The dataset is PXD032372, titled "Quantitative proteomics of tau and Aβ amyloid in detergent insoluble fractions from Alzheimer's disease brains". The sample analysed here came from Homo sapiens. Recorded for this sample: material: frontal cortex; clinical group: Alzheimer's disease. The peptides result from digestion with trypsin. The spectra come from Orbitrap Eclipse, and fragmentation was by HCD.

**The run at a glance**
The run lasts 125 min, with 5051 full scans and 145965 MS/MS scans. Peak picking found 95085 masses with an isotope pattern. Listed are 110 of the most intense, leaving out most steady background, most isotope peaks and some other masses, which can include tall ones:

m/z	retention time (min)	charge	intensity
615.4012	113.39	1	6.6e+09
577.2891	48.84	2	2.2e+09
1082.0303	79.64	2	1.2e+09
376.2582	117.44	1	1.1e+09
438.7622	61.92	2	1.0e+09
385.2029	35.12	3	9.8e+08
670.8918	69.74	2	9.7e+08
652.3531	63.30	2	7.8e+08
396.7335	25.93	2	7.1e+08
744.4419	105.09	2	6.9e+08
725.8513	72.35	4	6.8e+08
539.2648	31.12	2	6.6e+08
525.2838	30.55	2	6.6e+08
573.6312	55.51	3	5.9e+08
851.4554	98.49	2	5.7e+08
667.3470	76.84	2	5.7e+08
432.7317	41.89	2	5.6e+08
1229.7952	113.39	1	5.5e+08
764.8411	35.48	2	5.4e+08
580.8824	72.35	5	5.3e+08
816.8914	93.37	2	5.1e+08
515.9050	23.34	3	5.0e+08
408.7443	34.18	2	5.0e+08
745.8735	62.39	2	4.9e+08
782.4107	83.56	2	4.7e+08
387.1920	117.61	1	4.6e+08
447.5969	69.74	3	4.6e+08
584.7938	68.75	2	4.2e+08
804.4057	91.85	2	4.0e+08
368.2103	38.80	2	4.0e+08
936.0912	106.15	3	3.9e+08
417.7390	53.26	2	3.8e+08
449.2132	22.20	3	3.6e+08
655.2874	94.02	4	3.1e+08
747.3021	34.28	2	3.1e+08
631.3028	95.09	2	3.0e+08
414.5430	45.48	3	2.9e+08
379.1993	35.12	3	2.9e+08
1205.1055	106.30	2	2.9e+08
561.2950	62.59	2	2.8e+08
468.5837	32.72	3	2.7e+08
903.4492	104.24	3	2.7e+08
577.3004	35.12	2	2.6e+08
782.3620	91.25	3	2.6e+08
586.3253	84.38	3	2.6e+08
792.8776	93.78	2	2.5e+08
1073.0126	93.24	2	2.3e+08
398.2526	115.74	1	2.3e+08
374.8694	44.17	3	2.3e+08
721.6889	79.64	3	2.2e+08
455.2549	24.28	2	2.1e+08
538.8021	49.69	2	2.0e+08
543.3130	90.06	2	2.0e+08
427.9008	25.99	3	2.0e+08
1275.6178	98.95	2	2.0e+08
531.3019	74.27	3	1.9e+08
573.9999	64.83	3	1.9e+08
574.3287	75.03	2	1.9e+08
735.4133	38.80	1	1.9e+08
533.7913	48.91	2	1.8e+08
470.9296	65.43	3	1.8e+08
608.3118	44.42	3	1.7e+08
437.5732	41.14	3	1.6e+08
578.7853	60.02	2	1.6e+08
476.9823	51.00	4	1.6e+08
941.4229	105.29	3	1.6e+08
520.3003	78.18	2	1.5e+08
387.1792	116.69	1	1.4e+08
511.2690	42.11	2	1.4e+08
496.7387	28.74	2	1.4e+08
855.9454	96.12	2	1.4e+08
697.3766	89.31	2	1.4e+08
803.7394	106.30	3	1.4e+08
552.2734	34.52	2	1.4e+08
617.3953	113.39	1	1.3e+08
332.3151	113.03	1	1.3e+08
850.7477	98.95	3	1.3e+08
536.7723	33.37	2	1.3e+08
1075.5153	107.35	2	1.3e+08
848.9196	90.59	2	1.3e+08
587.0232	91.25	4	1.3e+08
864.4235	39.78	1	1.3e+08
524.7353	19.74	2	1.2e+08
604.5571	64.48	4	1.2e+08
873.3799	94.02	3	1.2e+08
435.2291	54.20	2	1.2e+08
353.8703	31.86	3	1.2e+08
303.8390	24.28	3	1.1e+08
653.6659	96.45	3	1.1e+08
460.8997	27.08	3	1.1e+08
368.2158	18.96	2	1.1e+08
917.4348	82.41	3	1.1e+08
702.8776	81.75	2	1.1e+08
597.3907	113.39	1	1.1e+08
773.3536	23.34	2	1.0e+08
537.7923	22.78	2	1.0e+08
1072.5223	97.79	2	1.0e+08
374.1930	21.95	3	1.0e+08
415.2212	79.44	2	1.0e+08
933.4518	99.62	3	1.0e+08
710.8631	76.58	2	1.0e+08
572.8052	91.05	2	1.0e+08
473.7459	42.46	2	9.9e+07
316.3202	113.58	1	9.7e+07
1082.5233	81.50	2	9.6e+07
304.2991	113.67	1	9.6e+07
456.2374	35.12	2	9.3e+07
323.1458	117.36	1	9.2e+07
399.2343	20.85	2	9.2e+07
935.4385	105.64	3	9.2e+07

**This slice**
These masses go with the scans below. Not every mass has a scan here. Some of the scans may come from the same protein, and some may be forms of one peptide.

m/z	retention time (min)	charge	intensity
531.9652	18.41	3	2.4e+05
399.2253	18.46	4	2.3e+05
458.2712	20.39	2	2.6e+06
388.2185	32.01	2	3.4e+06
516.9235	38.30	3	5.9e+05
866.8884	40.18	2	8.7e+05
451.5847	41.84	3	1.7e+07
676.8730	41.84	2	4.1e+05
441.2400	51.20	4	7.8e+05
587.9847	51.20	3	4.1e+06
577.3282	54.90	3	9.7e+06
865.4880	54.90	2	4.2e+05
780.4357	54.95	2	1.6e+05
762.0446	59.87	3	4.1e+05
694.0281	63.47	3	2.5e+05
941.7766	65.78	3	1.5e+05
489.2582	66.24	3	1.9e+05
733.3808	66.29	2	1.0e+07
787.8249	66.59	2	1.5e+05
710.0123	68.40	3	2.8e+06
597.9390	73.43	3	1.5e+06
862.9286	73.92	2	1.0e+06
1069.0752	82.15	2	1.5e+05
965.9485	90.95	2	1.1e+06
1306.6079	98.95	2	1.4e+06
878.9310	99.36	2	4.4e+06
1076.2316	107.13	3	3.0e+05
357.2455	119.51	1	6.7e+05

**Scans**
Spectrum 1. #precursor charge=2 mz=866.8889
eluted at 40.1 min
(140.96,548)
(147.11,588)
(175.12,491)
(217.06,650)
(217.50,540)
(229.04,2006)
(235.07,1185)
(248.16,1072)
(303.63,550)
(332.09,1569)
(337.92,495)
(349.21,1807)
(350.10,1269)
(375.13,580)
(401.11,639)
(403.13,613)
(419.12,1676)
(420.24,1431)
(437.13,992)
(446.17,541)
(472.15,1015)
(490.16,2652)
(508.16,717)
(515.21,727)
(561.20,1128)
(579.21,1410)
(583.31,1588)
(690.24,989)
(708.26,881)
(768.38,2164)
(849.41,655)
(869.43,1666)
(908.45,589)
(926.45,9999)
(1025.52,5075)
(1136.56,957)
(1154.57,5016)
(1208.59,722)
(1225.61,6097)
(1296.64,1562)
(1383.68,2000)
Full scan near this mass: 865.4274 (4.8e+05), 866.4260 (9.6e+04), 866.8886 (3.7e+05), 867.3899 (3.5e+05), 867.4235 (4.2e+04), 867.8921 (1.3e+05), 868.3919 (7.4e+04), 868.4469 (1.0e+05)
Annotated peaks: {"147.11": "y1 +K", "248.16": "y2 +T", "349.21": "y3 +T", "420.24": "y4 +A", "583.31": "y5 +Y", "768.38": "y7 +GQ", "869.43": "y8 +T", "926.45": "y9 +G", "1025.52": "y10 +V", "1154.57": "y11 +E", "1225.61": "y12 +A", "1296.64": "y13 +A", "1383.68": "y14 +S", "350.10": "b3 +DSM[+15.9949]", "437.13": "b4 +S", "508.16": "b5 +A", "579.21": "b6 +A", "708.26": "b7 +E", "908.45": "y9-H2O", "1136.56": "y11-H2O", "1208.59": "y12-NH3", "332.09": "b3-H2O", "419.12": "b4-H2O", "490.16": "b5-H2O", "515.21": "b6-CH4SO", "561.20": "b6-H2O", "690.24": "b7-H2O", "217.06": "SM[+15.9949]-H2O internal", "235.07": "SM[+15.9949] internal"}
Peptide candidates:
1) DSM[+15.9949]SAAEVGTGQYATTK	almost certain
Source protein: a variant or close relative of Band 4.1-like protein 3 (EPB41L3, Q9Y2J2)

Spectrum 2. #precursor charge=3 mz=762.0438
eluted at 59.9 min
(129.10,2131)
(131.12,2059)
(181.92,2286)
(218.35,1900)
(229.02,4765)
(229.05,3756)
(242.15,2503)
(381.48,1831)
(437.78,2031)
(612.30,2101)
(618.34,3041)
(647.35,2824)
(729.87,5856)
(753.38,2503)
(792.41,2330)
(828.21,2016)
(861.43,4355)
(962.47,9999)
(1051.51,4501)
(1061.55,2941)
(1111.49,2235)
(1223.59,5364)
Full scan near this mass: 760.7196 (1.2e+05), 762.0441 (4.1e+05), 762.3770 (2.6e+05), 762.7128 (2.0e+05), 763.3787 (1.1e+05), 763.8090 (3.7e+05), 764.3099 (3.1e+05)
Annotated peaks: {"618.34": "y4", "861.43": "y6 +NE", "962.47": "y7 +T", "1061.55": "y8 +V", "647.35": "b5", "1051.51": "b9", "1223.59": "b11 +TA", "612.30": "b11^2+"}
Peptide candidates:
1) RTFLETSTDTAVTNEWEKR	highly likely
Source protein: Band 4.1-like protein 3 (EPB41L3, Q9Y2J2)

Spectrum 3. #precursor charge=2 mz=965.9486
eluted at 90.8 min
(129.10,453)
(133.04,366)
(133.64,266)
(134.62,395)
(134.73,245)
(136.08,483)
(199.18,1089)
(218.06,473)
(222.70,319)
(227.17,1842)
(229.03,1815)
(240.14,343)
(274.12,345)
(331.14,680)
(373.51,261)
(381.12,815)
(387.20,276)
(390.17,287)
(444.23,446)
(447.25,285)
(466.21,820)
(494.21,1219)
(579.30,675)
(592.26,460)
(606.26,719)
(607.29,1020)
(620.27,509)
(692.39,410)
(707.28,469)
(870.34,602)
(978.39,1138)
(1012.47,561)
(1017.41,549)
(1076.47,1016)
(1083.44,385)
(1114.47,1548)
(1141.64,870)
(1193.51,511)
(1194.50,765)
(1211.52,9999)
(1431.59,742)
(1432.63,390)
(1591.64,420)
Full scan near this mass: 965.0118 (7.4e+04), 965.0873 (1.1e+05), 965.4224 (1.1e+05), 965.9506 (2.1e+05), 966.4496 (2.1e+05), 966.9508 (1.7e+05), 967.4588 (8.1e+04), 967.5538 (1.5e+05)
Annotated peaks: {"592.26": "y5", "707.28": "y6 +D", "870.34": "y7 +Y", "1017.41": "y8 +F", "1114.47": "y9 +P", "1211.52": "y10 +P", "606.26": "y10^2+", "1431.59": "y12 +GY", "1591.64": "y13 +C[+57.0215]", "227.17": "b2 +IL", "129.10": "y1-H2O", "1193.51": "y10-H2O", "1194.50": "y10-NH3", "199.18": "a2", "218.06": "C[+57.0215]G internal", "274.12": "LC[+57.0215] internal", "331.14": "LC[+57.0215]G internal", "381.12": "C[+57.0215]GY internal", "387.20": "LLC[+57.0215] internal", "444.23": "LLC[+57.0215]G internal", "494.21": "LC[+57.0215]GY internal", "620.27": "PPFYD internal", "133.04": "imm. C(cam)", "136.08": "imm. Y"}
Peptide candidates:
1) ILLC[+57.0215]GYPPFYDENDSK	almost certain
Source protein: Calcium/calmodulin-dependent protein kinase type 1D (CAMK1D, Q8IU85)

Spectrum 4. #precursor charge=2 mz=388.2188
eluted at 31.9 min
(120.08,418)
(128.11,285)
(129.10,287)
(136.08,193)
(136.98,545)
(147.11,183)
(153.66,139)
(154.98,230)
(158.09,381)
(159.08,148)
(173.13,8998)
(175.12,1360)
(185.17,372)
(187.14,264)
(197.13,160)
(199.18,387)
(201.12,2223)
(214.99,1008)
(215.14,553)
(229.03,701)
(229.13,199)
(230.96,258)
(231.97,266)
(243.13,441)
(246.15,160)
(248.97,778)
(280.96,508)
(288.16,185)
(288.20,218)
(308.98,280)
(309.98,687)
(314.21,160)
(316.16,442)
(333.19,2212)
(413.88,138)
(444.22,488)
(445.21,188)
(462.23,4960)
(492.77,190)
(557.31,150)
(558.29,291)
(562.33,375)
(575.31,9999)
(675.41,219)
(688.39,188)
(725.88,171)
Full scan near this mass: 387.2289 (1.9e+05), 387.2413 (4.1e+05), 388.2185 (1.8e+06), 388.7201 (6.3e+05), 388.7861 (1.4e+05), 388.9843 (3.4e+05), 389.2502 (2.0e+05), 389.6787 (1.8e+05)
Annotated peaks: {"175.12": "y1 +R", "246.15": "y2 +A", "333.19": "y3 +S", "462.23": "y4 +E", "575.31": "y5 +L", "288.16": "y5^2+", "688.39": "y6 +L", "201.12": "b2 +SL", "314.21": "b3 +L", "158.09": "y1-NH3", "229.13": "y2-NH3", "316.16": "y3-NH3", "444.22": "y4-H2O", "557.31": "y5-H2O", "558.29": "y5-NH3", "173.13": "a2", "159.08": "SA internal", "215.14": "LE-CO internal", "243.13": "LE internal"}
Peptide candidates:
1) SLLESAR	almost certain
Source protein: Band 4.1-like protein 3 (EPB41L3, Q9Y2J2)

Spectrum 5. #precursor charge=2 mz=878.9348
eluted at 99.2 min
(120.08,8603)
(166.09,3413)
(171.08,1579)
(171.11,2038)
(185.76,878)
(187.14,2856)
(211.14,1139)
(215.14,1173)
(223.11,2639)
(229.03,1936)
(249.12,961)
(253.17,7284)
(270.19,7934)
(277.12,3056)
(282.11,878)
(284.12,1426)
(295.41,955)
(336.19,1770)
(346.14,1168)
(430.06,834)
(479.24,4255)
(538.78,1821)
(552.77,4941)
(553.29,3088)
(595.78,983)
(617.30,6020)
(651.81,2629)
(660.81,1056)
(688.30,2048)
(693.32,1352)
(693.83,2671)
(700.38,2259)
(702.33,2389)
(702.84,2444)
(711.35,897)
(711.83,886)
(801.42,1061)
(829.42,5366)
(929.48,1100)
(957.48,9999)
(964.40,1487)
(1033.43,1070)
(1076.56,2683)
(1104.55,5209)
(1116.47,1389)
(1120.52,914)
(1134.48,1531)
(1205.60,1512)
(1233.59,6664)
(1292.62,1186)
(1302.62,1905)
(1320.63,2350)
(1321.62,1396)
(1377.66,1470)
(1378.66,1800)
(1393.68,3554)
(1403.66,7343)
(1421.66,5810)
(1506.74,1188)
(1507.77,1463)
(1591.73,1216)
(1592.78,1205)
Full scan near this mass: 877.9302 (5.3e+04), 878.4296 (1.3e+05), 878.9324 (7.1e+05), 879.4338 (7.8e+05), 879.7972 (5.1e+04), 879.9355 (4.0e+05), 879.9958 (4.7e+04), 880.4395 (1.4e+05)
Annotated peaks: {"166.09": "y1 +F", "223.11": "y2 +G", "336.19": "y3 +I", "270.19": "b2 +IR", "700.38": "b6", "829.42": "b7 +E", "957.48": "b8 +Q", "479.24": "b8^2+", "1104.55": "b9 +F", "552.77": "b9^2+", "1233.59": "b10 +E", "617.30": "b10^2+", "1320.63": "b11 +S", "660.81": "b11^2+", "1421.66": "b12 +T", "711.35": "b12^2+", "253.17": "b2-NH3", "1302.62": "b11-H2O", "651.81": "b11-H2O^2+", "1403.66": "b12-H2O", "702.33": "b12-H2O^2+", "801.42": "a7", "929.48": "a8", "1205.60": "a10", "1292.62": "a11", "1393.68": "a12", "171.11": "IG internal", "187.14": "TI-CO internal", "215.14": "TI internal", "249.12": "EF-CO internal", "277.12": "EF internal", "284.12": "PGE internal", "688.30": "PGEFEQ internal", "120.08": "imm. F", "702.84": "b12-H2O^2+ 13C"}
Peptide candidates:
1) IRPGEFEQFESTIGF	almost certain
Source protein: Band 4.1-like protein 3 (EPB41L3, Q9Y2J2)

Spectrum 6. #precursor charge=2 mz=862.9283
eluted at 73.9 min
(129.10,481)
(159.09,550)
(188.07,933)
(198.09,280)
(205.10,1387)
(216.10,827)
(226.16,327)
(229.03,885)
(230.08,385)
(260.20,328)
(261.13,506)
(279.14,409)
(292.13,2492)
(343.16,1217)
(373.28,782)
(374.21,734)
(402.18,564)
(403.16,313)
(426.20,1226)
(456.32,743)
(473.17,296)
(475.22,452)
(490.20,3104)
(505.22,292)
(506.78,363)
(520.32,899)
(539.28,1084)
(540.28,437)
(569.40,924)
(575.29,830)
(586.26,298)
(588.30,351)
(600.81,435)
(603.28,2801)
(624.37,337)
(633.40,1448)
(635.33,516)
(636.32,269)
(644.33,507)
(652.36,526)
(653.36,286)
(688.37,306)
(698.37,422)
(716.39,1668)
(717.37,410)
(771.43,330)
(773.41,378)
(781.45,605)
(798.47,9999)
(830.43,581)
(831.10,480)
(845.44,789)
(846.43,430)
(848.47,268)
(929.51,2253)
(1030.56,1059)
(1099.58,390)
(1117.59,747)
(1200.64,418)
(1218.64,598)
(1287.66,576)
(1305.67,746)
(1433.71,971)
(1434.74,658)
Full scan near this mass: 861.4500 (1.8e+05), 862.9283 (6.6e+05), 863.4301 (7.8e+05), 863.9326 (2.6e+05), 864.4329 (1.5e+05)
Annotated peaks: {"205.10": "y1 +W", "292.13": "y2 +S", "226.16": "b2 +KP", "716.39": "b6", "773.41": "b7 +G", "830.43": "b8 +G", "929.51": "b9 +V", "1030.56": "b10 +T", "1117.59": "b11 +S", "1218.64": "b12 +T", "1305.67": "b13 +S", "1433.71": "b14 +Q", "717.37": "b14^2+", "402.18": "y3-H2O", "403.16": "y3-NH3", "490.20": "y4-NH3", "506.78": "b10-H2O^2+", "1099.58": "b11-H2O", "1200.64": "b12-H2O", "600.81": "b12-H2O^2+", "1287.66": "b13-H2O", "644.33": "b13-H2O^2+", "475.22": "PTEF internal", "588.30": "PTEFI internal", "159.09": "imm. W"}
Peptide candidates:
1) KPTEFIGGVTSTSQSW	almost certain
Source protein: Band 4.1-like protein 3 (EPB41L3, Q9Y2J2)

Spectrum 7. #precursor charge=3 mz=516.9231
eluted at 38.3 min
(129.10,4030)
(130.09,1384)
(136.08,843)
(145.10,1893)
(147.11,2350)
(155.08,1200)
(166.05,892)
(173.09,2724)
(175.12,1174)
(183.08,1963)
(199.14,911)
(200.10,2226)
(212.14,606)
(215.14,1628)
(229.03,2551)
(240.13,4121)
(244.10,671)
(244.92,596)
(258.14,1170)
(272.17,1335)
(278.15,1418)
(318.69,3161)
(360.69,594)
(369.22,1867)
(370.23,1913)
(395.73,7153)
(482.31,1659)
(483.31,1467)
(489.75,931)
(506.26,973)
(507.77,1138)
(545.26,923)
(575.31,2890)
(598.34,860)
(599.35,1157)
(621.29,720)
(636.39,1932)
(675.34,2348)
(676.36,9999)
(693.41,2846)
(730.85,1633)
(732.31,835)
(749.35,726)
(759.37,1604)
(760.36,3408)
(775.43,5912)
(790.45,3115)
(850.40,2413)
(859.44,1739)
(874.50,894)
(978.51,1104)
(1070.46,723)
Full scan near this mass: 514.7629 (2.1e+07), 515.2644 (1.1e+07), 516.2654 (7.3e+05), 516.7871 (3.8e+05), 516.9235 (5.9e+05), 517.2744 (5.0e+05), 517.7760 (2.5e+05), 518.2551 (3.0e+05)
Annotated peaks: {"147.11": "y1 +K", "278.15": "y2 +M", "506.26": "y4 +DL", "621.29": "y5 +D", "749.35": "y6 +Q", "850.40": "y7 +T", "978.51": "y8 +K", "489.75": "y8^2+", "675.34": "y11^2+ +ELE", "200.10": "b2 +AQ", "129.10": "y1-H2O", "130.09": "y1-NH3", "732.31": "y6-NH3", "545.26": "y9-H2O^2+", "730.85": "y12-NH3^2+", "183.08": "b2-NH3"}
Peptide candidates:
1) AQELEKTQDDLMK	almost certain
Source protein: Band 4.1-like protein 3 (EPB41L3, Q9Y2J2)
Likely co-fragmented peptide: GTVVTGTLER (2+, m/z 516.79): y1 175.12, b3 258.14, y5 575.31, y6 676.36, y7 775.43, y8 874.50

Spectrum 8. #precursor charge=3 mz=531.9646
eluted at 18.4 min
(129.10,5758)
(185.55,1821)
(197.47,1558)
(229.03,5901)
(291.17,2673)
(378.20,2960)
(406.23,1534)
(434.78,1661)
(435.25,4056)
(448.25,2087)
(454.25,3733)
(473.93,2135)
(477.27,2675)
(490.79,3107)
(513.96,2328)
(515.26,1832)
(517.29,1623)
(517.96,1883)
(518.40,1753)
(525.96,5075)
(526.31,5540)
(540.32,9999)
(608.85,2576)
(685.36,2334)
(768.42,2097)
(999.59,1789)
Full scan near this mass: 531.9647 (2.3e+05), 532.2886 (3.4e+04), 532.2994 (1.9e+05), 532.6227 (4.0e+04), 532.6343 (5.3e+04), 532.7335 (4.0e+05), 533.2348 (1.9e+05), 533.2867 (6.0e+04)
Annotated peaks: {"291.17": "y3 +GSK", "378.20": "y4 +S", "515.26": "y5 +H", "685.36": "y7 +AV", "490.79": "b9^2+", "540.32": "b10^2+ +V", "608.85": "b11^2+ +H", "129.10": "y1-H2O", "525.96": "prec-H2O^3+"}
Peptide candidates:
1) RPRPTTVTAVHSGSK	highly likely
Source protein: Calcium/calmodulin-dependent protein kinase type 1D (CAMK1D, Q8IU85)

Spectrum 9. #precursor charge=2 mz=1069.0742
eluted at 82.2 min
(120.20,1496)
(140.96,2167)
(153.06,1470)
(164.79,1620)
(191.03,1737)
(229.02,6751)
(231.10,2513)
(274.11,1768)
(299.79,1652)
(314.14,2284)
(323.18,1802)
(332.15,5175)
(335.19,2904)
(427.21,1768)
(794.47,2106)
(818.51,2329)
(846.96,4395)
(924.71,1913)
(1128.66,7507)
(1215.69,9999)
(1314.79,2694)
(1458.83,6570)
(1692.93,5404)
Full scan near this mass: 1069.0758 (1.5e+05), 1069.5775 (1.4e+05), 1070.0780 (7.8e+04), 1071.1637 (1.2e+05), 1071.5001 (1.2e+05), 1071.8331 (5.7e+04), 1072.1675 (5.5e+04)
Annotated peaks: {"335.19": "y3 +STK", "818.51": "y7", "1128.66": "y11", "1215.69": "y12 +S", "1458.83": "y15 +GSV", "1692.93": "y17 +SF", "846.96": "y17^2+", "231.10": "b2 +TE", "332.15": "b3 +T", "314.14": "b3-H2O", "427.21": "b4-H2O"}
Peptide candidates:
1) TETISFGSVSPGGVKLEISTK	highly likely
Source protein: Band 4.1-like protein 3 (EPB41L3, Q9Y2J2)

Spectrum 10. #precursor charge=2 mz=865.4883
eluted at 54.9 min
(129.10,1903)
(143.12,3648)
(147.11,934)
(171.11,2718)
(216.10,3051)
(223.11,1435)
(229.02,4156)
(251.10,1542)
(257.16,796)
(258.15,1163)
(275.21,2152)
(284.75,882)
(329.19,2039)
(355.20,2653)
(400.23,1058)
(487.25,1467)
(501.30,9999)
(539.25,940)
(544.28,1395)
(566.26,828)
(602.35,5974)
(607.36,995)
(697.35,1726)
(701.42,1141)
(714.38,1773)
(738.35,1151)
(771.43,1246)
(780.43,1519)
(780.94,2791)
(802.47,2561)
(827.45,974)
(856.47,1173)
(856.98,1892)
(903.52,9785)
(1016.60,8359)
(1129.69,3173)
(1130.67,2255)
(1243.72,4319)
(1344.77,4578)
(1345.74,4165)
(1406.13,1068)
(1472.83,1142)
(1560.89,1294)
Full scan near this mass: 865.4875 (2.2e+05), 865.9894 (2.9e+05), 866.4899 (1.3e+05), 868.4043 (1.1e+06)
Annotated peaks: {"147.11": "y1 +K", "275.21": "y2 +K", "501.30": "y4 +PE", "602.35": "y5 +T", "701.42": "y6 +V", "802.47": "y7 +T", "903.52": "y8 +T", "1016.60": "y9 +I", "1129.69": "y10 +L", "1243.72": "y11 +N", "1344.77": "y12 +T", "1472.83": "y13 +Q", "780.43": "y14^2+ +S", "171.11": "b2 +GI", "258.15": "b3 +S", "487.25": "b5 +QT", "714.38": "b7 +NL", "827.45": "b8 +I", "129.10": "y1-H2O", "771.43": "y14-H2O^2+", "697.35": "b7-NH3", "143.12": "a2", "856.47": "prec-H2O^2+", "856.98": "prec-NH3^2+", "216.10": "SQ internal", "355.20": "PEK internal", "780.94": "y14^2+ 13C"}
Peptide candidates:
1) GISQTNLITTVTPEKK	almost certain
Source protein: Band 4.1-like protein 3 (EPB41L3, Q9Y2J2)

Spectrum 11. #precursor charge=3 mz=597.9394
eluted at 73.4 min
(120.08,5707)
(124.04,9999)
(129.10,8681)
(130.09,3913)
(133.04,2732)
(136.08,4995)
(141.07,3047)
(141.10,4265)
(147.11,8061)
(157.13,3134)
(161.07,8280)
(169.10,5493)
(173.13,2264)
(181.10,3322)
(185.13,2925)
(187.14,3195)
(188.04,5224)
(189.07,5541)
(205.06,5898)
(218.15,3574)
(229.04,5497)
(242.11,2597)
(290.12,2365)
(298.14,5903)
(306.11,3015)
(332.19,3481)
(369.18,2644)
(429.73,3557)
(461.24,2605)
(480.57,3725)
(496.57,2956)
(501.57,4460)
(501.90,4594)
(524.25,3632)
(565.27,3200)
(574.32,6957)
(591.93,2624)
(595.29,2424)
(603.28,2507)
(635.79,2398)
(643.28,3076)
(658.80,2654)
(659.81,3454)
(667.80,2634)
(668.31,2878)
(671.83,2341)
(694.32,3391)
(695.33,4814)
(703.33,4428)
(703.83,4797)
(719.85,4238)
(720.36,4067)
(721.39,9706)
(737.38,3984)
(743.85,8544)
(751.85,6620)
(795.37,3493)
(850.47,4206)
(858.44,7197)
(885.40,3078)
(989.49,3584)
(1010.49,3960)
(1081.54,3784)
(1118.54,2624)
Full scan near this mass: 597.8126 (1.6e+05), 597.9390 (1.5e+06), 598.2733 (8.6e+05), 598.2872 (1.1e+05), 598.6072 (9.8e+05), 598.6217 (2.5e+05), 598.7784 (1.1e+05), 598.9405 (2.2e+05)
Annotated peaks: {"147.11": "y1 +K", "218.15": "y2 +A", "332.19": "y3 +N", "461.24": "y4 +E", "574.32": "y5 +L", "721.39": "y6 +F", "858.44": "y7 +H", "429.73": "y7^2+", "989.49": "y8 +M", "1118.54": "y9 +E", "595.29": "y10^2+ +A", "659.81": "y11^2+ +E", "695.33": "y12^2+ +A", "743.85": "y13^2+ +P", "205.06": "b2 +GM[+15.9949]", "306.11": "b3 +T", "129.10": "y1-H2O", "130.09": "y1-NH3", "141.07": "b2-CH4SO", "242.11": "b3-CH4SO", "591.93": "prec-H2O^3+", "298.14": "PAE internal", "369.18": "PAEA internal", "120.08": "imm. F"}
Peptide candidates:
1) GM[+15.9949]TPAEAEMHFLENAK	almost certain
Source protein: Band 4.1-like protein 3 (EPB41L3, Q9Y2J2)

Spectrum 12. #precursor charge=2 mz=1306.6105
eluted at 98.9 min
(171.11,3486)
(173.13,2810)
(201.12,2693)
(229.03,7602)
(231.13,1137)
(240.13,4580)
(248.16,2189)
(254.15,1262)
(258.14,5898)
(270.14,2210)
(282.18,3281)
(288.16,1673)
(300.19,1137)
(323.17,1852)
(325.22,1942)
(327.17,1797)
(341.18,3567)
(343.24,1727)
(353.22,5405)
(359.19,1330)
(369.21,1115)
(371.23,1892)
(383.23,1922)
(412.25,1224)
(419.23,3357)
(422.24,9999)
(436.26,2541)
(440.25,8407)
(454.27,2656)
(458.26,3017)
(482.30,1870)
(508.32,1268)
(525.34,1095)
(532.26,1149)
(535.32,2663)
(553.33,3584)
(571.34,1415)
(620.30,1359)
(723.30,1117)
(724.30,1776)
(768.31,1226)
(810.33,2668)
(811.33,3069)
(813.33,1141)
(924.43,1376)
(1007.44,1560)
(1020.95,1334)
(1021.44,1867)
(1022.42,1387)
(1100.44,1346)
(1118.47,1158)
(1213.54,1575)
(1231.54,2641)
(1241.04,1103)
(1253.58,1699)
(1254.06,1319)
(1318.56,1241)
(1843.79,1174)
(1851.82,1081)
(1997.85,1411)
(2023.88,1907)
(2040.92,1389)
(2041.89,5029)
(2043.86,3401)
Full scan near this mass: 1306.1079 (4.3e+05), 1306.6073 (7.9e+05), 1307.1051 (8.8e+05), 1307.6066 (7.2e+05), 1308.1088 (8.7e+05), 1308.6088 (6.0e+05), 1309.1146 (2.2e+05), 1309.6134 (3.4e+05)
Annotated peaks: no assignments
Peptide candidates: no confident match

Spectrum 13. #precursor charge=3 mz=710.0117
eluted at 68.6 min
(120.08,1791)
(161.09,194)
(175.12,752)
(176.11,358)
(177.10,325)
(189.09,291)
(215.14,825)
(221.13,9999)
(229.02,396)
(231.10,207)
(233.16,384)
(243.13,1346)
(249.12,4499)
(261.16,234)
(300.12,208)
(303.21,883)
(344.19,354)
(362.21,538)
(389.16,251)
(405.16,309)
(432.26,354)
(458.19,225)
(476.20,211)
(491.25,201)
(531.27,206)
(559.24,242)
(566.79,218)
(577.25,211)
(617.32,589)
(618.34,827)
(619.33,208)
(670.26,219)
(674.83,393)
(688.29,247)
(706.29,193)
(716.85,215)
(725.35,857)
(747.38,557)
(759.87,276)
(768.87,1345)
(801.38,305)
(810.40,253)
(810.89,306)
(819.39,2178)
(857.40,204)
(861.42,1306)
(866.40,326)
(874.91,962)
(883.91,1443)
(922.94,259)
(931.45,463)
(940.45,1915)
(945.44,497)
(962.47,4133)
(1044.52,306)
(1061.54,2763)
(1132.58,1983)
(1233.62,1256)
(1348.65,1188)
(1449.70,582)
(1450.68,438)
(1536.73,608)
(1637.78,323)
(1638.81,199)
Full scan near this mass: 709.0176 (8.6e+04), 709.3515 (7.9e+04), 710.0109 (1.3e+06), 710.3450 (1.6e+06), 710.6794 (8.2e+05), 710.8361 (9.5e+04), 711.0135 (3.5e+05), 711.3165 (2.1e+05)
Against scan 2, this peptide measures about 156.10 Da lighter. Recurring here: scan 2's y4, y6, y7 and y8. Shifted by that mass: scan 2's b5 to 491.25 (b4 here).
Annotated peaks: {"175.12": "y1 +R", "303.21": "y2 +K", "432.26": "y3 +E", "618.34": "y4 +W", "747.38": "y5 +E", "861.42": "y6 +N", "962.47": "y7 +T", "1061.54": "y8 +V", "531.27": "y8^2+", "1132.58": "y9 +A", "566.79": "y9^2+", "1233.62": "y10 +T", "617.32": "y10^2+", "1348.65": "y11 +D", "674.83": "y11^2+", "1449.70": "y12 +T", "725.35": "y12^2+", "1536.73": "y13 +S", "768.87": "y13^2+", "1637.78": "y14 +T", "819.39": "y14^2+", "883.91": "y15^2+ +E", "940.45": "y16^2+ +L", "249.12": "b2 +TF", "362.21": "b3 +L", "491.25": "b4 +E", "945.44": "y7-NH3", "1044.52": "y8-NH3", "716.85": "y12-NH3^2+", "759.87": "y13-H2O^2+", "874.91": "y15-H2O^2+", "931.45": "y16-H2O^2+", "221.13": "a2", "161.09": "TS-CO internal", "189.09": "TS internal", "215.14": "LE-CO internal", "231.10": "ET internal", "233.16": "FL-CO internal", "243.13": "LE internal", "261.16": "FL internal", "389.16": "TDTA internal", "405.16": "TSTD internal", "120.08": "imm. F"}
Peptide candidates:
1) TFLETSTDTAVTNEWEKR	almost certain
Source protein: Band 4.1-like protein 3 (EPB41L3, Q9Y2J2)

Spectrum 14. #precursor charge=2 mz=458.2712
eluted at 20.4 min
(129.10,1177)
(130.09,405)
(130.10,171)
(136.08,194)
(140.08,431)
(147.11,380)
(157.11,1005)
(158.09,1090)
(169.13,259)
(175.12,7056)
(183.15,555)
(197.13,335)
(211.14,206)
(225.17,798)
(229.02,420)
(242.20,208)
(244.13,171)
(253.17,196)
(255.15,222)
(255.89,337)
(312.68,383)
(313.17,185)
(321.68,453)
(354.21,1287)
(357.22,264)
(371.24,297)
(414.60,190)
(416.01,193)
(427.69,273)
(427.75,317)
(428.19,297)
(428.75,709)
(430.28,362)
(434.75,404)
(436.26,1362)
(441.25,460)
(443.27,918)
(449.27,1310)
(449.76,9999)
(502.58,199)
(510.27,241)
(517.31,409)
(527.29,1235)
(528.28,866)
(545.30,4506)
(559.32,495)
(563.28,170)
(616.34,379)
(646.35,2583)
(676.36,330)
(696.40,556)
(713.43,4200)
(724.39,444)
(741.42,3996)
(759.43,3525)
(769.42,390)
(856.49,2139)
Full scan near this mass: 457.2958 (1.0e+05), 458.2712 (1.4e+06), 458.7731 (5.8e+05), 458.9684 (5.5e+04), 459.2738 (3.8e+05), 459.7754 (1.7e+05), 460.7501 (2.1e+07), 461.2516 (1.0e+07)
Annotated peaks: {"175.12": "y1 +R", "371.24": "y3 +PV", "559.32": "y5 +TS", "646.35": "y6 +S", "759.43": "y7 +L", "357.22": "b3 +RLS", "545.30": "b5 +TS", "321.68": "b6^2+ +P", "741.42": "b7 +V", "157.11": "y1-H2O", "158.09": "y1-NH3", "354.21": "y3-NH3", "253.17": "b2-NH3", "441.25": "b4-NH3", "527.29": "b5-H2O", "528.28": "b5-NH3", "312.68": "b6-H2O^2+", "313.17": "b6-NH3^2+", "724.39": "b7-NH3", "242.20": "a2", "517.31": "a5", "713.43": "a7", "449.27": "prec-H2O^2+", "449.76": "prec-NH3^2+", "169.13": "PV-CO internal", "197.13": "PV internal"}
Peptide candidates:
1) RLSTSPVR	almost certain
Source protein: Band 4.1-like protein 3 (EPB41L3, Q9Y2J2)

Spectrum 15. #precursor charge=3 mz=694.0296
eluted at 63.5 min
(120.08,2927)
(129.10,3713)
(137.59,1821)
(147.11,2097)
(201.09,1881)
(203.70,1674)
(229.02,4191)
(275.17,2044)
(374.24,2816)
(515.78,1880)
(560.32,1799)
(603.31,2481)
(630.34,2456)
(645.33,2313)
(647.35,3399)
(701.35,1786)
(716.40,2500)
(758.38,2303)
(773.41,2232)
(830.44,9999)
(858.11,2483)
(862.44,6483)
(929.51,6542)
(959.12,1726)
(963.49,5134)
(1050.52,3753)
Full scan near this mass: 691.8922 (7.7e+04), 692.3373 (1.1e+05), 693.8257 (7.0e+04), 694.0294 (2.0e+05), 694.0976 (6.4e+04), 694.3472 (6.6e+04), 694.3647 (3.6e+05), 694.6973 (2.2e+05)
Against scan 6, the neutral mass is about 355.22 Da heavier. Shared peaks include that scan's b6, b7, b8 and b9. Shifted by that mass: that scan's y1 to 560.32 (y4 here), y2 to 647.35 (y5 here).
Annotated peaks: {"147.11": "y1 +K", "275.17": "y2 +Q", "374.24": "y3 +V", "560.32": "y4 +W", "647.35": "y5 +S", "862.44": "y7 +SQ", "963.49": "y8 +T", "1050.52": "y9 +S", "603.31": "b5", "716.40": "b6 +I", "773.41": "b7 +G", "830.44": "b8 +G", "929.51": "b9 +V", "515.78": "b10^2+ +T", "129.10": "y1-H2O", "758.38": "y6-NH3", "645.33": "y12-H2O^2+", "120.08": "imm. F"}
Peptide candidates:
1) KPTEFIGGVTSTSQSWVQK	almost certain
Source protein: Band 4.1-like protein 3 (EPB41L3, Q9Y2J2)

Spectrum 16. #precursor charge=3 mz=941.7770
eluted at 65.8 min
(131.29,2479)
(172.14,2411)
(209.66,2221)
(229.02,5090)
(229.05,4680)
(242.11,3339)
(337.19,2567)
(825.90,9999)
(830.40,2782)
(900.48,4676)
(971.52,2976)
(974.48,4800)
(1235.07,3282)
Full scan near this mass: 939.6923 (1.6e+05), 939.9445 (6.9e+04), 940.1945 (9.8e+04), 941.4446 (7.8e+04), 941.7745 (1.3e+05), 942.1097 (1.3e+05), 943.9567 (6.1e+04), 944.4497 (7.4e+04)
Annotated peaks: {"900.48": "y8", "971.52": "y9 +A", "825.90": "y15^2+", "974.48": "y18^2+ +PLS", "242.11": "b3 +SPG", "337.19": "b4-H2O"}
Peptide candidates:
1) SPGLGTDSC[+57.0215]PLSPPSTHC[+57.0215]APTSPTELR selected as M+1	about even
Source protein: Band 4.1-like protein 3 (EPB41L3, Q9Y2J2), if the peptide is right

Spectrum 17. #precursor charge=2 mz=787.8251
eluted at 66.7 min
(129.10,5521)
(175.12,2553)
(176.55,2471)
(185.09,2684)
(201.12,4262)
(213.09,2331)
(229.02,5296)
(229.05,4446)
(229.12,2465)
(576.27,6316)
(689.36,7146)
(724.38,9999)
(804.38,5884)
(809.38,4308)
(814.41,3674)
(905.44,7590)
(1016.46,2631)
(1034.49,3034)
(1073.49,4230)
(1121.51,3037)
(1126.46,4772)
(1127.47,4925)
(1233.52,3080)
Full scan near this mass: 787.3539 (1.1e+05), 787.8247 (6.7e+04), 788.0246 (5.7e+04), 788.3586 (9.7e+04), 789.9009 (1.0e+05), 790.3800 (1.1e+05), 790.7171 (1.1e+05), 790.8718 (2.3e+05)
Annotated peaks: {"175.12": "y1 +R", "814.41": "y6", "1073.49": "y9 +GSD", "1233.52": "y10 +C[+57.0215]", "213.09": "b2 +PD", "185.09": "a2"}
Peptide candidates:
1) PDEC[+57.0215]GSDYISEFR	almost certain
Source protein: Band 4.1-like protein 3 (EPB41L3, Q9Y2J2)

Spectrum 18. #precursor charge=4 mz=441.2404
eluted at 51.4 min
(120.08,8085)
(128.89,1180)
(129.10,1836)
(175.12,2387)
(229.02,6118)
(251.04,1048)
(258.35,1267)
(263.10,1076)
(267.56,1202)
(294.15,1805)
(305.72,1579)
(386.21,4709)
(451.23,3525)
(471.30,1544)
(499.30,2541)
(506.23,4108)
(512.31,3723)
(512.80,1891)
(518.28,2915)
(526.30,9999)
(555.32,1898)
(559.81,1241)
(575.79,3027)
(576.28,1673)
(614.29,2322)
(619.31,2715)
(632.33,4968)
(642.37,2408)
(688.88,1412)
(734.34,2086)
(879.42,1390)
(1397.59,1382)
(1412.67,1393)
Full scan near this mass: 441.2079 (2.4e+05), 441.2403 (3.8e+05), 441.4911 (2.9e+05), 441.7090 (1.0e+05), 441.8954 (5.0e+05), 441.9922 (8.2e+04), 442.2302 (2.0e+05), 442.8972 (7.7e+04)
Annotated peaks: {"175.12": "y1 +R", "451.23": "y3 +FE", "614.29": "y4 +Y", "879.42": "y7 +PAP", "518.28": "y8^2+ +R", "575.79": "y9^2+ +D", "632.33": "y10^2+ +I", "688.88": "y11^2+ +L", "386.21": "b4", "499.30": "b5 +L", "526.30": "b10^2+", "471.30": "a5", "576.28": "PAPYF internal", "120.08": "imm. F"}
Peptide candidates:
1) RASALIDRPAPYFER	almost certain
Source protein: Band 4.1-like protein 3 (EPB41L3, Q9Y2J2)

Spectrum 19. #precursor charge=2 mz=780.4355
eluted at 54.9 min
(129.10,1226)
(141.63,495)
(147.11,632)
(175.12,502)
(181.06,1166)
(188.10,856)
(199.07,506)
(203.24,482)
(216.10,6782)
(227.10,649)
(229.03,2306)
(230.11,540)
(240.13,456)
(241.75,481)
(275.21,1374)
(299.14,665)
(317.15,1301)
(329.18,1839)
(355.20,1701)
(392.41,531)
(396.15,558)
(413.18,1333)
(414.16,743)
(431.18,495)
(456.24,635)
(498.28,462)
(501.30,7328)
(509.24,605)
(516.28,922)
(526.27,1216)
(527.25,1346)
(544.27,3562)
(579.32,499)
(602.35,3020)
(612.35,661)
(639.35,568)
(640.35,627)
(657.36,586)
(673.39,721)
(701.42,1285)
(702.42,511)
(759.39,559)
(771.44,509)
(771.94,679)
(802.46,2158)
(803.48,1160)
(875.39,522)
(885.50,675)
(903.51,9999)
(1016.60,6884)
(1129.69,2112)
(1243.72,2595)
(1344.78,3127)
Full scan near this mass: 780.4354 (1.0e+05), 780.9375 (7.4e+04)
Compared with scan 10, the neutral mass is about 170.11 Da lighter. Recurring here: scan 10's y5, y6, y7, y8, y9, y10, y11 and y12. Moved by the same mass: that scan's b5 to 317.15 (b3 here), b7 to 544.27 (b5 here), b8 to 657.36 (b6 here).
Annotated peaks: {"147.11": "y1 +K", "275.21": "y2 +K", "501.30": "y4 +PE", "602.35": "y5 +T", "701.42": "y6 +V", "802.46": "y7 +T", "903.51": "y8 +T", "1016.60": "y9 +I", "1129.69": "y10 +L", "1243.72": "y11 +N", "1344.78": "y12 +T", "216.10": "b2 +SQ", "317.15": "b3 +T", "431.18": "b4 +N", "544.27": "b5 +L", "657.36": "b6 +I", "129.10": "y1-H2O", "885.50": "y8-H2O", "199.07": "b2-NH3", "299.14": "b3-H2O", "413.18": "b4-H2O", "414.16": "b4-NH3", "526.27": "b5-H2O", "527.25": "b5-NH3", "639.35": "b6-H2O", "188.10": "a2", "516.28": "a5", "771.44": "prec-H2O^2+", "227.10": "PE internal", "230.11": "QT internal", "329.18": "TNL internal", "355.20": "PEK internal", "456.24": "TPEK internal", "771.94": "prec-H2O^2+ 13C"}
Peptide candidates:
1) SQTNLITTVTPEKK	almost certain
Source protein: Band 4.1-like protein 3 (EPB41L3, Q9Y2J2)

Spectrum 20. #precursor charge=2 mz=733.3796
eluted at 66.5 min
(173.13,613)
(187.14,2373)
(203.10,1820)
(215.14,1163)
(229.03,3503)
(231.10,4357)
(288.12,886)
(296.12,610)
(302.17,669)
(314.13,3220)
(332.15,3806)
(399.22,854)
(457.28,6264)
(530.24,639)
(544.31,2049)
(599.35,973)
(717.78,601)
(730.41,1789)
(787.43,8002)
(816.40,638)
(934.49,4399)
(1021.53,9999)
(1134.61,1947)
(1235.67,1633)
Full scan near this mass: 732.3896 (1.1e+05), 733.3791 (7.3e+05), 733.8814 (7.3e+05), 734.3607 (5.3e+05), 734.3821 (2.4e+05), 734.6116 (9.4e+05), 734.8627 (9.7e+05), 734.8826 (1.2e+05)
Compared with scan 9, the neutral mass is about 671.39 Da lighter. The peaks in common include scan 9's b2 and b3. Moved by the same mass: scan 9's y11 to 457.28 (y5 here), y12 to 544.31 (y6 here), y15 to 787.43 (y9 here), y17 to 1021.53 (y11 here).
Annotated peaks: {"457.28": "y5", "544.31": "y6 +S", "730.41": "y8 +SV", "787.43": "y9 +G", "934.49": "y10 +F", "1021.53": "y11 +S", "1134.61": "y12 +I", "1235.67": "y13 +T", "231.10": "b2 +TE", "332.15": "b3 +T", "314.13": "b3-H2O", "203.10": "a2", "187.14": "TI-CO internal", "215.14": "TI internal", "302.17": "TIS internal"}
Peptide candidates:
1) TETISFGSVSPGGVK	almost certain
Source protein: Band 4.1-like protein 3 (EPB41L3, Q9Y2J2)

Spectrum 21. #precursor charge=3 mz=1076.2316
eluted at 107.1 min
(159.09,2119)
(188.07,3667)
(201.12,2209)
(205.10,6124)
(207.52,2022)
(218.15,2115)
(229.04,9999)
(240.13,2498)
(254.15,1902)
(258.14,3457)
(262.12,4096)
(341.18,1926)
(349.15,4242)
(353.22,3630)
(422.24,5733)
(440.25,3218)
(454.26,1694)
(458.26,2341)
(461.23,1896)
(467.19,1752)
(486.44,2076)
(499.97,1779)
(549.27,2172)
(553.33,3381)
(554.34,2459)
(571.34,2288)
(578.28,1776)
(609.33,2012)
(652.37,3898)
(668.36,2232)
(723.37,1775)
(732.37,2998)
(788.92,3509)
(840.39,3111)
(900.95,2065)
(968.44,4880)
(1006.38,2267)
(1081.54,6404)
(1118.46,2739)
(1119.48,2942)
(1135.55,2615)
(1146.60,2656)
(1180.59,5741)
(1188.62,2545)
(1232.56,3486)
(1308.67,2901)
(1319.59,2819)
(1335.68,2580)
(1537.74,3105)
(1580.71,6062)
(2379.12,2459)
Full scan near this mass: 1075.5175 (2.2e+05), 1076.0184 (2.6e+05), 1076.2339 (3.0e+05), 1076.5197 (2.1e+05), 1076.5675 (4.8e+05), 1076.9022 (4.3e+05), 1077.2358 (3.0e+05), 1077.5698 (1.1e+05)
Annotated peaks: {"218.15": "y2 +AK", "609.33": "y5 +YDI", "840.39": "y7 +C[+57.0215]A", "968.44": "y8 +Q", "1081.54": "y9 +I", "1180.59": "y10 +V", "1308.67": "y11 +Q", "1537.74": "y13 +TQ", "652.37": "b6", "1188.62": "b12", "1335.68": "b13 +F", "668.36": "b13^2+", "732.37": "b14^2+ +Q", "788.92": "b15^2+ +L", "201.12": "y2-NH3", "723.37": "b14-H2O^2+", "422.24": "PGAPV internal", "549.27": "PPEPGA internal"}
Peptide candidates:
1) KTVPPEPGAPVDFQLLTQQVIQC[+57.0215]AYDIAK	highly likely
Source protein: ARF GTPase-activating protein GIT1 (GIT1, Q9Y2X7)

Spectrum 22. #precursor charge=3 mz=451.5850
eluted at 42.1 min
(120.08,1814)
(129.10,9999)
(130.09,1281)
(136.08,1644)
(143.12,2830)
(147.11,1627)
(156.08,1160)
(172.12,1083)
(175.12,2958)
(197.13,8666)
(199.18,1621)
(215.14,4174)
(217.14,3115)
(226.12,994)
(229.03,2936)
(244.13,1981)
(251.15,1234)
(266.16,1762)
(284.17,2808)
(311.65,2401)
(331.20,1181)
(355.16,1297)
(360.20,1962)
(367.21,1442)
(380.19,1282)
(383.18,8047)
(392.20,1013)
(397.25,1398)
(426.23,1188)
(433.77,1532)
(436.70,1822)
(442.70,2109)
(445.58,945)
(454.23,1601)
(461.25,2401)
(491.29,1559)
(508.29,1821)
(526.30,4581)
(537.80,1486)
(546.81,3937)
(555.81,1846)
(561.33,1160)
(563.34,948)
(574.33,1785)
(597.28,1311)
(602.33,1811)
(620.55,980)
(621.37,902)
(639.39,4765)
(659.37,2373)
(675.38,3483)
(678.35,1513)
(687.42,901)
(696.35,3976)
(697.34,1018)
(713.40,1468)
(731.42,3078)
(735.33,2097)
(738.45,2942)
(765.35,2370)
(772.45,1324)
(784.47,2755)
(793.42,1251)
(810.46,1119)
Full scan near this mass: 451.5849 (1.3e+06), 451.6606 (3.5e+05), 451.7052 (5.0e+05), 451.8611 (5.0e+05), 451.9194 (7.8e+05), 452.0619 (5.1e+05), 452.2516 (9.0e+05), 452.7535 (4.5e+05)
Annotated peaks: {"147.11": "y1 +K", "284.17": "y2 +H", "397.25": "y3 +L", "526.30": "y4 +E", "639.39": "y5 +I", "738.45": "y6 +V", "433.77": "y7^2+ +K", "491.29": "y8^2+ +D", "555.81": "y9^2+ +E", "129.10": "y1-H2O", "130.09": "y1-NH3", "266.16": "y2-H2O", "508.29": "y4-H2O", "621.37": "y5-H2O", "546.81": "y9-H2O^2+", "597.28": "b5-H2O", "696.35": "b6-H2O", "697.34": "b6-NH3", "215.14": "a2", "445.58": "prec-H2O^3+", "380.19": "ELH internal"}
Peptide candidates:
1) ELEDKVIELHK	almost certain
Source protein: Band 4.1-like protein 3 (EPB41L3, Q9Y2J2)

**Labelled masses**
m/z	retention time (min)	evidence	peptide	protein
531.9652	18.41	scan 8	RPRPTTVTAVHSGSK	CAMK1D
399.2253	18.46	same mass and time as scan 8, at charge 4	RPRPTTVTAVHSGSK	CAMK1D
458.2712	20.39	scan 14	RLSTSPVR	EPB41L3
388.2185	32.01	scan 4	SLLESAR	EPB41L3
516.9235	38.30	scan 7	AQELEKTQDDLMK	EPB41L3
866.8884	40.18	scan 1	DSM[+15.9949]SAAEVGTGQYATTK	a variant or close relative of EPB41L3
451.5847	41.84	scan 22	ELEDKVIELHK	EPB41L3
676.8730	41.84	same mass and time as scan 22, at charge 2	ELEDKVIELHK	EPB41L3
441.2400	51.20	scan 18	RASALIDRPAPYFER	EPB41L3
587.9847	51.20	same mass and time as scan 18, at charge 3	RASALIDRPAPYFER	EPB41L3
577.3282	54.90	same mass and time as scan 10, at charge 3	GISQTNLITTVTPEKK	EPB41L3
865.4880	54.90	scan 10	GISQTNLITTVTPEKK	EPB41L3
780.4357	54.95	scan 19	SQTNLITTVTPEKK	EPB41L3
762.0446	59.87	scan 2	RTFLETSTDTAVTNEWEKR	EPB41L3
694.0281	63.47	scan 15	KPTEFIGGVTSTSQSWVQK	EPB41L3
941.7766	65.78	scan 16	SPGLGTDSC[+57.0215]PLSPPSTHC[+57.0215]APTSPTELR selected as M+1 (uncertain)	EPB41L3, if the peptide is right
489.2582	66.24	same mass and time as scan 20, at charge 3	TETISFGSVSPGGVK	EPB41L3
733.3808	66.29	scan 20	TETISFGSVSPGGVK	EPB41L3
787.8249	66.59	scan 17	PDEC[+57.0215]GSDYISEFR	EPB41L3
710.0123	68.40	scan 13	TFLETSTDTAVTNEWEKR	EPB41L3
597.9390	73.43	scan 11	GM[+15.9949]TPAEAEMHFLENAK	EPB41L3
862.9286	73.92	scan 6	KPTEFIGGVTSTSQSW	EPB41L3
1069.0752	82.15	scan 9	TETISFGSVSPGGVKLEISTK	EPB41L3
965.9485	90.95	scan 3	ILLC[+57.0215]GYPPFYDENDSK	CAMK1D
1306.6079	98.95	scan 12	unassigned	-
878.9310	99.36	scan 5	IRPGEFEQFESTIGF	EPB41L3
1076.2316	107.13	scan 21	KTVPPEPGAPVDFQLLTQQVIQC[+57.0215]AYDIAK	GIT1
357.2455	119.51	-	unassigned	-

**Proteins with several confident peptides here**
- Scans 1, 2, 4, 5, 6, 7, 9, 10, 11, 13, 14, 15, 17, 18, 19, 20 and 22: 17 peptides of Band 4.1-like protein 3 (EPB41L3, Q9Y2J2) or of its close relatives. Scan 16 may belong here too.
- Scans 3 and 8: 2 peptides of Calcium/calmodulin-dependent protein kinase type 1D (CAMK1D, Q8IU85). These scans cover residues 213-228 and 371-385 of its 385 residues.